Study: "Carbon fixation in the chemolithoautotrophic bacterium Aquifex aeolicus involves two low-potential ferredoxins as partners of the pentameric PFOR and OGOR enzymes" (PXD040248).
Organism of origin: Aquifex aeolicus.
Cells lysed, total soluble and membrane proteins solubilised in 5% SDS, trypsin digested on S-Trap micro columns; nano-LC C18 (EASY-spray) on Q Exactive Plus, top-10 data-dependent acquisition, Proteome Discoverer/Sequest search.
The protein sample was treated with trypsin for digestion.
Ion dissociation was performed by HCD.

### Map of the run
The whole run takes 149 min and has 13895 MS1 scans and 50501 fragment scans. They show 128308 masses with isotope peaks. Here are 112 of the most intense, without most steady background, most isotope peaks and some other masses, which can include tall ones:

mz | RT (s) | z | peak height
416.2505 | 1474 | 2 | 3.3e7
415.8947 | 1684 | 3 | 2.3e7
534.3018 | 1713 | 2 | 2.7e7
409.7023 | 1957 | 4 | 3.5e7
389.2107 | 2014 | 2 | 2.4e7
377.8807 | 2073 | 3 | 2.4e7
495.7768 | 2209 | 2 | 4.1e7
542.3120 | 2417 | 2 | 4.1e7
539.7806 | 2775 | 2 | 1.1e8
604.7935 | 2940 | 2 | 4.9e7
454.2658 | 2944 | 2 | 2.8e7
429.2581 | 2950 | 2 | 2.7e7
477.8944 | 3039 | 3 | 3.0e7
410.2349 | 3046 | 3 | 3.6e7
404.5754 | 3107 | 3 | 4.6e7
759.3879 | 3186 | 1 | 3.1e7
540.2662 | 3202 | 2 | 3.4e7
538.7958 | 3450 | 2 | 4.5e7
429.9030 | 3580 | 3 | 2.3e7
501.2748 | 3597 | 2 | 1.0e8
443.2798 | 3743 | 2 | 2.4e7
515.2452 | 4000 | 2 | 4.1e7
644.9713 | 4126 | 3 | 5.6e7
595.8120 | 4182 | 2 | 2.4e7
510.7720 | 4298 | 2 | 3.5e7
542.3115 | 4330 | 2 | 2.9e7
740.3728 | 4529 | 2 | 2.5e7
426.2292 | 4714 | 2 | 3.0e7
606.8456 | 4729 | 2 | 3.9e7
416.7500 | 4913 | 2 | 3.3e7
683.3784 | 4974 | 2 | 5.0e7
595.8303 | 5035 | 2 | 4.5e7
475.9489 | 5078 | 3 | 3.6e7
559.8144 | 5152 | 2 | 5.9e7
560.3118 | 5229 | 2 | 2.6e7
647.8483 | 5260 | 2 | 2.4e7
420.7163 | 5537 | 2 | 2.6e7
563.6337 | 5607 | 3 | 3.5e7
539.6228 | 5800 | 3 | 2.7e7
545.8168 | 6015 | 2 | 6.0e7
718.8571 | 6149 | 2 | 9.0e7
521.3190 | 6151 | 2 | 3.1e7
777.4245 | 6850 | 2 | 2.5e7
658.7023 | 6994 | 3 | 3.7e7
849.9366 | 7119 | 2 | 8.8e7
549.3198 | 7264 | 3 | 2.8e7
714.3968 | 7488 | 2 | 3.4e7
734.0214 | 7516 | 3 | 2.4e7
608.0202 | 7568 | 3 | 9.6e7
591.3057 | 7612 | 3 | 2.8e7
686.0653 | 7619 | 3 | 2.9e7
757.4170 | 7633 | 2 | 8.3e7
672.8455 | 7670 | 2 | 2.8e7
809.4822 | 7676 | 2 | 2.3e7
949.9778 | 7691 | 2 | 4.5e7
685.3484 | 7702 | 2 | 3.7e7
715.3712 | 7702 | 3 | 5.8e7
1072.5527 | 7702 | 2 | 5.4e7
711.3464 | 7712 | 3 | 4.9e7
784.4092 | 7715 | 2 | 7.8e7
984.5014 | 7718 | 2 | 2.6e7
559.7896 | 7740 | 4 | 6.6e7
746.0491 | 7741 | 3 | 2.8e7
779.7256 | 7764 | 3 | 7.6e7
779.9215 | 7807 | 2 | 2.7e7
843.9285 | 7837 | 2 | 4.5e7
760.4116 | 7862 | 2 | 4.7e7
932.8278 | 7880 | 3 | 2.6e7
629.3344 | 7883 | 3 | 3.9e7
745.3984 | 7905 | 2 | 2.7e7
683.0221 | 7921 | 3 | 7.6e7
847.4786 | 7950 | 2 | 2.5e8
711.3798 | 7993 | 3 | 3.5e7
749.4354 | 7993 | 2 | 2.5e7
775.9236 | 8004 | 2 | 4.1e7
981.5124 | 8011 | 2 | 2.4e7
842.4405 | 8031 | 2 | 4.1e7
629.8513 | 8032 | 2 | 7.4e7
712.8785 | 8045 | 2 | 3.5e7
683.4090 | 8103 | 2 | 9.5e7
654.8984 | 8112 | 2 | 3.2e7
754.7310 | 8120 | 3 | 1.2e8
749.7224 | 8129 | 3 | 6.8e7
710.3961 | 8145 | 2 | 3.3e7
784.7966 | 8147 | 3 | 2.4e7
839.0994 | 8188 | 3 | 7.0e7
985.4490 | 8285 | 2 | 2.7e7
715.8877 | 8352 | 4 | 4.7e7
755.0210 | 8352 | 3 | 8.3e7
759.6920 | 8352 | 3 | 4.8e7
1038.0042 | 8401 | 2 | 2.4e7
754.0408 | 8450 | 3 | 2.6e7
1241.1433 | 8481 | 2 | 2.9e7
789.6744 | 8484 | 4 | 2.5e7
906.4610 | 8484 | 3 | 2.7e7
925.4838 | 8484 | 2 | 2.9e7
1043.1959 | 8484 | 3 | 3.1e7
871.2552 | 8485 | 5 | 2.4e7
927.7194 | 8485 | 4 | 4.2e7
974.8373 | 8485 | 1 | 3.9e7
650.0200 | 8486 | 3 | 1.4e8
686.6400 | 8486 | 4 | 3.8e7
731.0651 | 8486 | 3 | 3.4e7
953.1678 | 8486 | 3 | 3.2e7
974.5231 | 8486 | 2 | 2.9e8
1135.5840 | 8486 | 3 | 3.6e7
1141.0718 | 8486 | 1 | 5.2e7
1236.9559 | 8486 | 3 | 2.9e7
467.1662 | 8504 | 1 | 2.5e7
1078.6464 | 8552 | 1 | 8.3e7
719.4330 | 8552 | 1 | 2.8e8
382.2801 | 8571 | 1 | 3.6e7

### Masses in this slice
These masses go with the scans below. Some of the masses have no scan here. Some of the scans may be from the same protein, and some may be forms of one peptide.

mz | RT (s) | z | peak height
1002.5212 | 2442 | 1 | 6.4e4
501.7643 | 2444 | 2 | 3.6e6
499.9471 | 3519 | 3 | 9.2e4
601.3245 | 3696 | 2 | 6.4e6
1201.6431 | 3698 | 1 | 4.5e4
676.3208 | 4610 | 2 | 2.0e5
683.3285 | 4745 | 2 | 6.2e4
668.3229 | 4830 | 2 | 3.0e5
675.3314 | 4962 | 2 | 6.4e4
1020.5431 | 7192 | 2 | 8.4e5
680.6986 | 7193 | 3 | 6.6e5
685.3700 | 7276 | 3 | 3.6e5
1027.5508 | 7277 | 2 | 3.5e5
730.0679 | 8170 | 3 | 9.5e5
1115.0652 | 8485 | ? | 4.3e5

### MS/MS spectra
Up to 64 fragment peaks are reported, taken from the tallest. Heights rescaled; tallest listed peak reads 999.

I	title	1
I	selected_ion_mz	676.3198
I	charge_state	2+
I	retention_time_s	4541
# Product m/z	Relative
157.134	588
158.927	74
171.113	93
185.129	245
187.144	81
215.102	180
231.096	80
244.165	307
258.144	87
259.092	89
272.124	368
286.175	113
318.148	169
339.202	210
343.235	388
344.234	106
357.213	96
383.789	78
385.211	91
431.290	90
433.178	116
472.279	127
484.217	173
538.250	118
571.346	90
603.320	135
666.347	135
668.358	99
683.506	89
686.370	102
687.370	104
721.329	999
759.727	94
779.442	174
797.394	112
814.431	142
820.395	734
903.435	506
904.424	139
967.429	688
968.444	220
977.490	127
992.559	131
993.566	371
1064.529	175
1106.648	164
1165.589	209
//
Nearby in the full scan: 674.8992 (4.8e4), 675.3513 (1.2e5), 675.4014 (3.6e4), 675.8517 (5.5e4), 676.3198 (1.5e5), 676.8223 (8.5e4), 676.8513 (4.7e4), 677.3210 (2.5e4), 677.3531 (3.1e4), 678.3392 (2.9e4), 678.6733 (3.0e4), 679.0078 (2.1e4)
Assignment: VDGIM(+15.99)VGC(+57.02)ETVR (90%)
From: 2,5-diamino-6-ribosylamino-4(3H)-pyrimidinone 5'-phosphate reductase (ribD2, O66747)
Labelled peaks: 215.102 b2 | 272.124 b3 | 318.148 int GIM(+15.99) | 357.213 a4 | 385.211 b4 | 433.178 int DGIM(+15.99) | 484.217 y8²⁺ | 721.329 y6 | 820.395 y7 | 903.435 y8-CH4SO | 967.429 y8
Likely also present: ALTSYQDVEPVK [z=2] - 185.129 b2 | 286.175 b3 | 343.235 y3 | 472.279 y4 | 571.346 y5 | 686.370 y6 | 814.431 y7 | 977.490 y8 | 1064.529 y9

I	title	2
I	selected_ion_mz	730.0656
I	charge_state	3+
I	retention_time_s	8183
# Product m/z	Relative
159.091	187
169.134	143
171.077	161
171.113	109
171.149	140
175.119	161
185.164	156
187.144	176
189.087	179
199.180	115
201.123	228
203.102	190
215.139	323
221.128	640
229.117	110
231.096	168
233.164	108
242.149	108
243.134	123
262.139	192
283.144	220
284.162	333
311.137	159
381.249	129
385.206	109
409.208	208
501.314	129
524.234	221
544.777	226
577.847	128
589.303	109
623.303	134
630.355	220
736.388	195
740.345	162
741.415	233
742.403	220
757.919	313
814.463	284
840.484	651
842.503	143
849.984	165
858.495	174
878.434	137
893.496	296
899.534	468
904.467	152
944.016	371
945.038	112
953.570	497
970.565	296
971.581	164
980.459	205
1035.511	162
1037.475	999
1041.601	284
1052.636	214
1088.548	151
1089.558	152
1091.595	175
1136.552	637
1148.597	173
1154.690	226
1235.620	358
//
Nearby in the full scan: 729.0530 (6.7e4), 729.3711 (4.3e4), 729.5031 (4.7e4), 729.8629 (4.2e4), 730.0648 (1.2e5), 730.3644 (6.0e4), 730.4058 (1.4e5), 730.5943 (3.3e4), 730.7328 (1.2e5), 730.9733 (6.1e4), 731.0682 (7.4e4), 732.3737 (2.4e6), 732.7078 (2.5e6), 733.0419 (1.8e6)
Assignment: IKELGAEVIVVGDELVDFDK (99%)
From: 2,5-diamino-6-ribosylamino-4(3H)-pyrimidinone 5'-phosphate reductase (ribD2, O66747)
Labelled peaks: 242.149 int LGA | 262.139 y2 | 409.208 y3 | 524.234 y4 | 623.303 y5 | 736.388 y6 | 741.415 b7 | 840.484 b8 | 953.570 b9 | 980.459 y8 | 1037.475 y9 | 1052.636 b10 | 1136.552 y10 | 1235.620 y11

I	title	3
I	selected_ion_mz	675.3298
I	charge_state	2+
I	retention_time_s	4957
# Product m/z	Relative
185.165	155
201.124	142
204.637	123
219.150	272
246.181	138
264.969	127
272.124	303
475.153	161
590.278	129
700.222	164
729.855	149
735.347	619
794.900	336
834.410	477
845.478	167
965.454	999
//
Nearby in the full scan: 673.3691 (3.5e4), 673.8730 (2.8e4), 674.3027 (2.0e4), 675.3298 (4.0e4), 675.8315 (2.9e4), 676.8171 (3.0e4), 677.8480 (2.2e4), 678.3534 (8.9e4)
Assignment: VDGIMVGC(+57.02)E(+14.02)TVR (35%)
From: 2,5-diamino-6-ribosylamino-4(3H)-pyrimidinone 5'-phosphate reductase (ribD2, O66747), if the peptide is right
Labelled peaks: 201.124 int TV | 272.124 b3 | 735.347 y6 | 834.410 y7 | 965.454 y8

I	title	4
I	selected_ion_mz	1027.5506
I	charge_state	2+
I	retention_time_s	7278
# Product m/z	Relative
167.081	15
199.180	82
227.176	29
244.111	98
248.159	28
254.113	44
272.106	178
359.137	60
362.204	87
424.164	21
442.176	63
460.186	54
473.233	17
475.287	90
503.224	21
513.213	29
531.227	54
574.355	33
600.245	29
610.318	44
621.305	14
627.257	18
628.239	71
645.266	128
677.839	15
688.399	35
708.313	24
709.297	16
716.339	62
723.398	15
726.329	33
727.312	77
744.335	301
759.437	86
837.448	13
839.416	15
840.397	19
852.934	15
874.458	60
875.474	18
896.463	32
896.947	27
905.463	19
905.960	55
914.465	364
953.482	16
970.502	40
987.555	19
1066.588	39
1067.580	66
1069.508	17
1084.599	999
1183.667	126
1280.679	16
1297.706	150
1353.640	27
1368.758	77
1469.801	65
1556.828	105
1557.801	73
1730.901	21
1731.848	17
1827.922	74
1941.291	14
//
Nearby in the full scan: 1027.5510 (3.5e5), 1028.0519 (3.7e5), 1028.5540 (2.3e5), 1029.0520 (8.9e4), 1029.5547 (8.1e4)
Assignment: IIPC(+71.04)STANVPLDANVLNTK (75%)
From: 2,5-diamino-6-ribosylamino-4(3H)-pyrimidinone 5'-phosphate reductase (ribD2, O66747), if the peptide is right
Labelled peaks: 199.180 a2 | 227.176 b2 | 244.111 int PC(+71.04)-CO | 248.159 y2 | 272.106 int PC(+71.04) | 359.137 int PC(+71.04)S | 362.204 y3 | 460.186 int PC(+71.04)ST | 475.287 y4 | 531.227 int PC(+71.04)STA | 574.355 y5 | 610.318 int PLDANV | 645.266 int PC(+71.04)STAN | 688.399 y6 | 759.437 y7 | 874.458 y8 | 905.463 y17-H2O²⁺ | 905.960 y17-NH3²⁺ | 914.465 y17²⁺ | 953.482 b9-NH3 | 970.502 b9 | 987.555 y9 | 1066.588 y10-H2O | 1067.580 y10-NH3 | 1084.599 y10 | 1183.667 y11 | 1280.679 y12-NH3 | 1297.706 y12 | 1368.758 y13 | 1469.801 y14 | 1556.828 y15 | 1827.922 y17

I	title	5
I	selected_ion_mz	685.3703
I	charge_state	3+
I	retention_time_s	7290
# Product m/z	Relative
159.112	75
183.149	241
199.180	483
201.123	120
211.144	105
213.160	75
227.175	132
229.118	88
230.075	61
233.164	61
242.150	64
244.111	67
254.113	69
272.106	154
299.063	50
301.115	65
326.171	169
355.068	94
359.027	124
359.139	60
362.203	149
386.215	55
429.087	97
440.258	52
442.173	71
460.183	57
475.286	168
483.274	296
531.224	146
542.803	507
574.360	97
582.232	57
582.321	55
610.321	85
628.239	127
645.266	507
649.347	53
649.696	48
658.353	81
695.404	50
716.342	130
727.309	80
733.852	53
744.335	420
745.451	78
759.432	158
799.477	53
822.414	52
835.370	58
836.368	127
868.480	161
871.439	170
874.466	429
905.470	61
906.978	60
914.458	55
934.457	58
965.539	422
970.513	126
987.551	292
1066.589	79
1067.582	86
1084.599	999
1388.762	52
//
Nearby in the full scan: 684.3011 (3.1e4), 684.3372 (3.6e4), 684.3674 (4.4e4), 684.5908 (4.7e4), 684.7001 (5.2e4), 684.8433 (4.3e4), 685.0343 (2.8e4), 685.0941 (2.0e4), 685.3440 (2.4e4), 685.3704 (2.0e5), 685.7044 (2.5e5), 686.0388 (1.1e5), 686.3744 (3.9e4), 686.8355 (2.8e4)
Assignment: IIPC(+71.04)STANVPLDANVLNTK (70%)
From: 2,5-diamino-6-ribosylamino-4(3H)-pyrimidinone 5'-phosphate reductase (ribD2, O66747), if the peptide is right
Labelled peaks: 183.149 int IP-CO | 199.180 a2 | 201.123 int LD-CO | 211.144 int IP | 213.160 int VL | 227.175 b2 | 229.118 int LD | 244.111 int PC(+71.04)-CO | 272.106 int PC(+71.04) | 301.115 int DAN | 326.171 int PLD | 359.139 int PC(+71.04)S | 362.203 y3 | 460.183 int PC(+71.04)ST | 475.286 y4 | 531.224 int PC(+71.04)STA | 542.803 y10²⁺ | 574.360 y5 | 610.321 int PLDANV | 645.266 int PC(+71.04)STAN | 649.347 y12²⁺ | 759.432 y7 | 871.439 b8 | 874.466 y8 | 905.470 y17-H2O²⁺ | 914.458 y17²⁺ | 970.513 b9 | 987.551 y9 | 1066.589 y10-H2O | 1067.582 y10-NH3 | 1084.599 y10

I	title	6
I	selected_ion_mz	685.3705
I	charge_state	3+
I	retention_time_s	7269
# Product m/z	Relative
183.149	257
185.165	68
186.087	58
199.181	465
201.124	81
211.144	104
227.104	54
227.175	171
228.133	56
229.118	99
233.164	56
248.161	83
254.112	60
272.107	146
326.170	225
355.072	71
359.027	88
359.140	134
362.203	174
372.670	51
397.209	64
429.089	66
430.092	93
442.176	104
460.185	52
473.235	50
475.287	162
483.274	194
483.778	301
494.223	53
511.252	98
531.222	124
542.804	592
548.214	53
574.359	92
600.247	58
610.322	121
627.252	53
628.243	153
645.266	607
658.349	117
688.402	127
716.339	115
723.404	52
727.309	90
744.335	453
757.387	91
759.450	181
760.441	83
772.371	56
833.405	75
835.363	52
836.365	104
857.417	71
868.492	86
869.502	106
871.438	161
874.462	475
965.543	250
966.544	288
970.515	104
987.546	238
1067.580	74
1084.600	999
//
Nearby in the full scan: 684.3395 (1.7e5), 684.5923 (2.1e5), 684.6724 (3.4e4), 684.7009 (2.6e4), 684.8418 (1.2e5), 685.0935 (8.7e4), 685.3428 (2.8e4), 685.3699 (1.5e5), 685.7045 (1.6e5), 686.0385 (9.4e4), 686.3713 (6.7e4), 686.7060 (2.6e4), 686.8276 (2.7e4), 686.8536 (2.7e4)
Assignment: IIPC(+71.04)STANVPLDANVLNTK (70%)
From: 2,5-diamino-6-ribosylamino-4(3H)-pyrimidinone 5'-phosphate reductase (ribD2, O66747), if the peptide is right
Labelled peaks: 183.149 int IP-CO | 186.087 int AN | 199.181 a2 | 201.124 int LD-CO | 211.144 int IP | 227.175 b2 | 228.133 int LN | 229.118 int LD | 248.161 y2 | 272.107 int PC(+71.04) | 326.170 int PLD | 359.140 int PC(+71.04)S | 362.203 y3 | 397.209 int PLDA | 460.185 int PC(+71.04)ST | 475.287 y4 | 511.252 int PLDAN | 531.222 int PC(+71.04)STA | 542.804 y10²⁺ | 574.359 y5 | 610.322 int PLDANV | 645.266 int PC(+71.04)STAN | 688.402 y6 | 757.387 b7 | 857.417 y16-NH3²⁺ | 871.438 b8 | 874.462 y8 | 970.515 b9 | 987.546 y9 | 1067.580 y10-NH3 | 1084.600 y10

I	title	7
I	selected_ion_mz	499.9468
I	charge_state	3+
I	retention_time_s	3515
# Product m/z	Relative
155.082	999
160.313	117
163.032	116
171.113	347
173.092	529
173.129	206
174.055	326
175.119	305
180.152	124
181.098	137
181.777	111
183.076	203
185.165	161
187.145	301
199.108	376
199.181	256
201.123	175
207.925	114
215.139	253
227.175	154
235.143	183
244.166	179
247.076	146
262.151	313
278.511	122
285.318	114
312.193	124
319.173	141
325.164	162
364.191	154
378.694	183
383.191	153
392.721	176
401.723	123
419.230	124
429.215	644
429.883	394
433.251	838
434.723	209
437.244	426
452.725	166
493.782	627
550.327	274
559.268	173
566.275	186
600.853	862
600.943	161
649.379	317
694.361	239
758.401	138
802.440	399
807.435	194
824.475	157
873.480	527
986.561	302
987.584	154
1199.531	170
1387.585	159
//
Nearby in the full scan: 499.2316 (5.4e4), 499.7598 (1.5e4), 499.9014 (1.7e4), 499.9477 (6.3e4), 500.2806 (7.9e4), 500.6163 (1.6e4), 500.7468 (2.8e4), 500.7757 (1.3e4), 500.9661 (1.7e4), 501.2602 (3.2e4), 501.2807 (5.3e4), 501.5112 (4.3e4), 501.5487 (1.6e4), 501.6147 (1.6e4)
Assignment: EAPTIIATTERAPK (99%)
From: 2,5-diamino-6-ribosylamino-4(3H)-pyrimidinone 5'-phosphate reductase (ribD2, O66747)
Labelled peaks: 173.092 a2 | 183.076 b2-H2O | 244.166 y2 | 312.193 int PTI | 392.721 y7-H2O²⁺ | 401.723 y7²⁺ | 433.251 y12³⁺ | 437.244 y8²⁺ | 493.782 y9²⁺ | 550.327 y10²⁺ | 600.853 y11²⁺ | 649.379 y12²⁺ | 802.440 y7 | 873.480 y8 | 986.561 y9

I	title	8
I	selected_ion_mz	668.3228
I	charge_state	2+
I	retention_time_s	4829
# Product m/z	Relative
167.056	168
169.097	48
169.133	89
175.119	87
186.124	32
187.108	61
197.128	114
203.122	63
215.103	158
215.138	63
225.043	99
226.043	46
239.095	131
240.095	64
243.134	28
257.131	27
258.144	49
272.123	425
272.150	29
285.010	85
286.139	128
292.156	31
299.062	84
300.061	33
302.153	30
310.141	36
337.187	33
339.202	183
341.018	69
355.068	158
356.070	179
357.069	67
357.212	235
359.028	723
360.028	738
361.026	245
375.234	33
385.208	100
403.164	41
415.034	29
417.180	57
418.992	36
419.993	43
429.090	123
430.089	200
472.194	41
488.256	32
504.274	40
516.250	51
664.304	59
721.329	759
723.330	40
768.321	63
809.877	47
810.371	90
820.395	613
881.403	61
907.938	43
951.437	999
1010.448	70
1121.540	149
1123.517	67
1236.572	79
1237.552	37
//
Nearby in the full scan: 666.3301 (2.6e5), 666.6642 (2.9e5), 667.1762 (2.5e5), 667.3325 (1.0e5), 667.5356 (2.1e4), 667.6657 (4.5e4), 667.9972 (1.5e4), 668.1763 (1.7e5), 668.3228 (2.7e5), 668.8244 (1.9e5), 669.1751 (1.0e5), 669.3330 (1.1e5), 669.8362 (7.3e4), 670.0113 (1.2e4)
Relative to scan 1, the neutral mass is about 15.99 Da lighter. Shared peaks include scan 1's b2, b3, b4, y6 and y7. Moved by the same mass: that scan's y8 to 951.437.
Assignment: VDGIMVGC(+57.02)ETVR (99%)
From: 2,5-diamino-6-ribosylamino-4(3H)-pyrimidinone 5'-phosphate reductase (ribD2, O66747)
Labelled peaks: 175.119 y1 | 187.108 a2 | 215.103 b2 | 272.123 b3 | 286.139 int DGI | 302.153 int GIM | 357.212 a4 | 375.234 y3 | 385.208 b4 | 417.180 int DGIM | 488.256 a5 | 504.274 y4 | 516.250 b5 | 664.304 y5 | 721.329 y6 | 820.395 y7 | 951.437 y8 | 1121.540 y10 | 1236.572 y11

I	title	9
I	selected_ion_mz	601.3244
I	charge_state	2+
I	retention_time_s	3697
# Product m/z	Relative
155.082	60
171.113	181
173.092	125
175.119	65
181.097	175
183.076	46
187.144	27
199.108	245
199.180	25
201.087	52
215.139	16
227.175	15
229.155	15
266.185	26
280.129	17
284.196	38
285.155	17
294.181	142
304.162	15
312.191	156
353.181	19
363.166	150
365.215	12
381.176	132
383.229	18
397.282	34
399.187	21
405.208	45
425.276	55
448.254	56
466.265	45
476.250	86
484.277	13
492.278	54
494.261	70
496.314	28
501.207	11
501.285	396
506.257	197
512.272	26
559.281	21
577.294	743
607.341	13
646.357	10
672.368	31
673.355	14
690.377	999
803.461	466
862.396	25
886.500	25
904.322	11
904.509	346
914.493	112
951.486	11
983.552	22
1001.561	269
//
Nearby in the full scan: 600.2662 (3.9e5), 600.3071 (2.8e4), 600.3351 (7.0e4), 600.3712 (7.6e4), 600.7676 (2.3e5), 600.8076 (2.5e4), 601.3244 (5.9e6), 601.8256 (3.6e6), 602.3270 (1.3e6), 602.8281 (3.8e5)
Compared with scan 7, this peptide measures about 296.18 Da lighter. Moved by the same mass, divided by the ion's charge: scan 7's y7 to 506.257 (y4 here), y8 to 577.294 (y5 here), y9 to 690.377 (y6 here), y12²⁺ to 501.285 (y9²⁺ here).
Assignment: EAPTIIATTER (99%)
From: 2,5-diamino-6-ribosylamino-4(3H)-pyrimidinone 5'-phosphate reductase (ribD2, O66747)
Labelled peaks: 171.113 int PT-CO | 173.092 a2 | 175.119 y1 | 181.097 int PT-H2O | 183.076 b2-H2O | 187.144 int TI-CO | 199.108 int PT | 199.180 int II-CO | 201.087 b2 | 215.139 int TI | 227.175 int II | 280.129 b3-H2O | 294.181 int PTI-H2O | 304.162 y2 | 312.191 int PTI | 381.176 b4-H2O | 383.229 int APTI | 399.187 b4 | 405.208 y3 | 425.276 int PTII | 484.277 a5 | 492.278 y9-H2O²⁺ | 494.261 b5-H2O | 496.314 int PTIIA | 501.285 y9²⁺ | 506.257 y4 | 512.272 b5 | 559.281 y5-H2O | 577.294 y5 | 607.341 b6-H2O | 672.368 y6-H2O | 673.355 y6-NH3 | 690.377 y6 | 803.461 y7 | 886.500 y8-H2O | 904.509 y8 | 983.552 y9-H2O | 1001.561 y9

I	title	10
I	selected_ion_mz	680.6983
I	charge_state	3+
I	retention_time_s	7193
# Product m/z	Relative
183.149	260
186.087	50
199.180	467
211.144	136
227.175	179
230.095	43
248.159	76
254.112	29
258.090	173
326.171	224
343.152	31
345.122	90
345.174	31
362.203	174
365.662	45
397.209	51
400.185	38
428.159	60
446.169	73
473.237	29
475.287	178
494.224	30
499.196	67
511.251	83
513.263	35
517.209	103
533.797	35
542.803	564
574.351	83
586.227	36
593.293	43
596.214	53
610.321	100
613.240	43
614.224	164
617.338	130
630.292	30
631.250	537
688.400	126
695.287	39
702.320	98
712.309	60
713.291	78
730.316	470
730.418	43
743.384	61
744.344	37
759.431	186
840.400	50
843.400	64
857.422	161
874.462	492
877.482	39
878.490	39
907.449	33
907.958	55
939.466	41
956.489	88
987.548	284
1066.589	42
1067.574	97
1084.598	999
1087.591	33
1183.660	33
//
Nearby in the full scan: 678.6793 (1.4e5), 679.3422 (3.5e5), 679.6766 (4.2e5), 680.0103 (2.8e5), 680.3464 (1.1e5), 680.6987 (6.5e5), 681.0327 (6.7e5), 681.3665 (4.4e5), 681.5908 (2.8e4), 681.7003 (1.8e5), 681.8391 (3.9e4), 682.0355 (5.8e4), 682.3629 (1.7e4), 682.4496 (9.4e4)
Assignment: IIPC(+57.02)STANVPLDANVLNTK (99%)
From: 2,5-diamino-6-ribosylamino-4(3H)-pyrimidinone 5'-phosphate reductase (ribD2, O66747)
Labelled peaks: 183.149 int IP-CO | 186.087 int AN | 199.180 a2 | 211.144 int IP | 227.175 b2 | 230.095 int PC(+57.02)-CO | 248.159 y2 | 258.090 int PC(+57.02) | 326.171 int PLD | 345.122 int PC(+57.02)S | 345.174 y3-NH3 | 362.203 y3 | 397.209 int PLDA | 400.185 int DANV | 446.169 int PC(+57.02)ST | 475.287 y4 | 511.251 int PLDAN | 517.209 int PC(+57.02)STA | 533.797 y10-H2O²⁺ | 542.803 y10²⁺ | 574.351 y5 | 610.321 int PLDANV | 631.250 int PC(+57.02)STAN | 688.400 y6 | 743.384 b7 | 759.431 y7 | 840.400 b8-NH3 | 857.422 b8 | 874.462 y8 | 907.449 y17²⁺ | 907.958 y17²⁺ isotope | 939.466 b9-NH3 | 956.489 b9 | 987.548 y9 | 1066.589 y10-H2O | 1067.574 y10-NH3 | 1084.598 y10 | 1183.660 y11

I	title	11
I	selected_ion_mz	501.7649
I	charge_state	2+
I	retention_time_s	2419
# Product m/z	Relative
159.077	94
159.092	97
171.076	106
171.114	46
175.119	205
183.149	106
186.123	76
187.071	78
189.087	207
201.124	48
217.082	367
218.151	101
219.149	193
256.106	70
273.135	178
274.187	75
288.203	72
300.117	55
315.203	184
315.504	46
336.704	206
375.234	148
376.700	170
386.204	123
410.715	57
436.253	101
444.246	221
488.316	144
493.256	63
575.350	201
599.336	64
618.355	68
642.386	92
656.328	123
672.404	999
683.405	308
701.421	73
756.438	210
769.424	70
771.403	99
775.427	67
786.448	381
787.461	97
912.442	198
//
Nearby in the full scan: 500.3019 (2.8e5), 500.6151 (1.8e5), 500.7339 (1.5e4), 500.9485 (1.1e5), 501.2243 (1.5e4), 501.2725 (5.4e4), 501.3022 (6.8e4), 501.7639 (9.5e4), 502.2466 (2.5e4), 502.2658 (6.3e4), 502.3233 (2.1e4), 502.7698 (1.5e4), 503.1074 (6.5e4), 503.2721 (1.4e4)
Assignment: TDNPSLTVR (99%)
From: 2,5-diamino-6-ribosylamino-4(3H)-pyrimidinone 5'-phosphate reductase (ribD2, O66747)
Labelled peaks: 175.119 y1 | 189.087 a2 | 201.124 int SL | 217.082 b2 | 274.187 y2 | 336.704 y6²⁺ | 375.234 y3 | 488.316 y4 | 493.256 p-NH3²⁺ | 575.350 y5 | 672.404 y6 | 769.424 y7-NH3 | 786.448 y7

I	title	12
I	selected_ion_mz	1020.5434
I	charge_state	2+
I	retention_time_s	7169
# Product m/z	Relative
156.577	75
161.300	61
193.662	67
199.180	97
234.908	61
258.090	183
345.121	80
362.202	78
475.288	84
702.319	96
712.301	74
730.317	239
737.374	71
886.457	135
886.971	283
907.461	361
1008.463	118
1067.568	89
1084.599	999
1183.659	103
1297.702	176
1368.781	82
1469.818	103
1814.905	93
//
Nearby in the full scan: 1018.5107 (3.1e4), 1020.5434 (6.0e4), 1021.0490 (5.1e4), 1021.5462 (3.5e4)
The same neutral mass as scan 10, in a different charge state and at about the same time. Shared peaks include that scan's y3, y4, y10, y11 and y17²⁺.
Assignment: IIPC(+57.02)STANVPLDANVLNTK (90%)
From: 2,5-diamino-6-ribosylamino-4(3H)-pyrimidinone 5'-phosphate reductase (ribD2, O66747)
Labelled peaks: 199.180 a2 | 258.090 int PC(+57.02) | 345.121 int PC(+57.02)S | 362.202 y3 | 475.288 y4 | 907.461 y17²⁺ | 1067.568 y10-NH3 | 1084.599 y10 | 1183.659 y11 | 1297.702 y12 | 1469.818 y14

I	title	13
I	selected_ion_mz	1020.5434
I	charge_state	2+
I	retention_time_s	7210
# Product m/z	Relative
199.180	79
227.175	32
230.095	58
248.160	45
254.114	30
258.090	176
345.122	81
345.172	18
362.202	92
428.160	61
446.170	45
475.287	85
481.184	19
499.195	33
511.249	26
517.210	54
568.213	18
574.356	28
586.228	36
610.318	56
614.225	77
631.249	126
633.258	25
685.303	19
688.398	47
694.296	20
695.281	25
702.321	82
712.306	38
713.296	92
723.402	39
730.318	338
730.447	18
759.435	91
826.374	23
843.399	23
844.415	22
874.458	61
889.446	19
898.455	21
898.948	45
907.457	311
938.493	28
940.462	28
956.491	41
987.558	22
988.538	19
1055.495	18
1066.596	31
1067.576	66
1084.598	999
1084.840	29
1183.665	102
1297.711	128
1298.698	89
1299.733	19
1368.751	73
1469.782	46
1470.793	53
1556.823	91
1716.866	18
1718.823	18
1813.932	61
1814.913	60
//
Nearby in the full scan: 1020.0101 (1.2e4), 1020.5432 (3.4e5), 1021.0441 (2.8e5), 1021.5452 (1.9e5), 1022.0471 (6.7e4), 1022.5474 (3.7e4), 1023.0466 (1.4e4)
Same precursor as scan 12. Recurring here: scan 12's y3, y4, y10, y11, y12 and y17²⁺.
Assignment: IIPC(+57.02)STANVPLDANVLNTK (99%)
From: 2,5-diamino-6-ribosylamino-4(3H)-pyrimidinone 5'-phosphate reductase (ribD2, O66747)
Labelled peaks: 199.180 a2 | 227.175 b2 | 230.095 int PC(+57.02)-CO | 248.160 y2 | 258.090 int PC(+57.02) | 345.122 int PC(+57.02)S | 345.172 y3-NH3 | 362.202 y3 | 446.170 int PC(+57.02)ST | 475.287 y4 | 511.249 int PLDAN | 517.210 int PC(+57.02)STA | 574.356 y5 | 610.318 int PLDANV | 631.249 int PC(+57.02)STAN | 688.398 y6 | 759.435 y7 | 874.458 y8 | 898.455 y17-H2O²⁺ | 898.948 y17-NH3²⁺ | 907.457 y17²⁺ | 956.491 b9 | 1066.596 y10-H2O | 1067.576 y10-NH3 | 1084.598 y10 | 1183.665 y11 | 1297.711 y12 | 1368.751 y13 | 1469.782 y14 | 1470.793 y14 isotope | 1556.823 y15 | 1716.866 y16

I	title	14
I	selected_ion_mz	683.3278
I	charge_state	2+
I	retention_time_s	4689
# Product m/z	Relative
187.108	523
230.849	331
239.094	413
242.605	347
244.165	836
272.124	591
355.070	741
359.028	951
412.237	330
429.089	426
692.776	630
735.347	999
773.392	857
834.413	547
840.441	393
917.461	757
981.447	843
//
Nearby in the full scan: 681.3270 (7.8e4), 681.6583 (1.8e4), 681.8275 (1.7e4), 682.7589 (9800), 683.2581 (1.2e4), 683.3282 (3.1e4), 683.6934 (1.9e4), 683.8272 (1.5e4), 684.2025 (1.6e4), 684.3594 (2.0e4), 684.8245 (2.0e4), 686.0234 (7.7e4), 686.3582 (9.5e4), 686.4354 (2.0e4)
Assignment: VDGIM(+15.99)VGC(+57.02)E(+14.02)TVR (35%)
From: 2,5-diamino-6-ribosylamino-4(3H)-pyrimidinone 5'-phosphate reductase (ribD2, O66747), if the peptide is right
Labelled peaks: 187.108 a2 | 272.124 b3 | 735.347 y6 | 834.413 y7 | 981.447 y8

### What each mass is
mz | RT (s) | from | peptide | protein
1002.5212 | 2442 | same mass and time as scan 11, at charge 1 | TDNPSLTVR | ribD2
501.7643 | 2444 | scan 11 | TDNPSLTVR | ribD2
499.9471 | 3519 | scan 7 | EAPTIIATTERAPK | ribD2
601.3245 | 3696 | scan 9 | EAPTIIATTER | ribD2
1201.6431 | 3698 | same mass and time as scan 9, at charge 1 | EAPTIIATTER | ribD2
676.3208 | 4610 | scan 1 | VDGIM(+15.99)VGC(+57.02)ETVR | ribD2
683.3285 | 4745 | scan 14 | VDGIM(+15.99)VGC(+57.02)E(+14.02)TVR (only a guess) | ribD2, if the peptide is right
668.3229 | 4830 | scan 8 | VDGIMVGC(+57.02)ETVR | ribD2
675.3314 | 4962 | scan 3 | VDGIMVGC(+57.02)E(+14.02)TVR (only a guess) | ribD2, if the peptide is right
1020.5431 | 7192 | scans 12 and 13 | IIPC(+57.02)STANVPLDANVLNTK | ribD2
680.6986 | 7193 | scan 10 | IIPC(+57.02)STANVPLDANVLNTK | ribD2
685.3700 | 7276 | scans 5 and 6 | IIPC(+71.04)STANVPLDANVLNTK (uncertain) | ribD2, if the peptide is right
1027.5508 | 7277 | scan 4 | IIPC(+71.04)STANVPLDANVLNTK (uncertain) | ribD2, if the peptide is right
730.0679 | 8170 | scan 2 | IKELGAEVIVVGDELVDFDK | ribD2
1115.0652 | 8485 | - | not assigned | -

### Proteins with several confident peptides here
- Scans 1, 2, 7, 8, 9, 10, 11, 12 and 13: 6 peptides of 2,5-diamino-6-ribosylamino-4(3H)-pyrimidinone 5'-phosphate reductase (ribD2, O66747). These scans cover residues 48-68, 78-110 and 116-135 of its 224 residues. Scans 3, 4, 5, 6 and 14 may belong here too.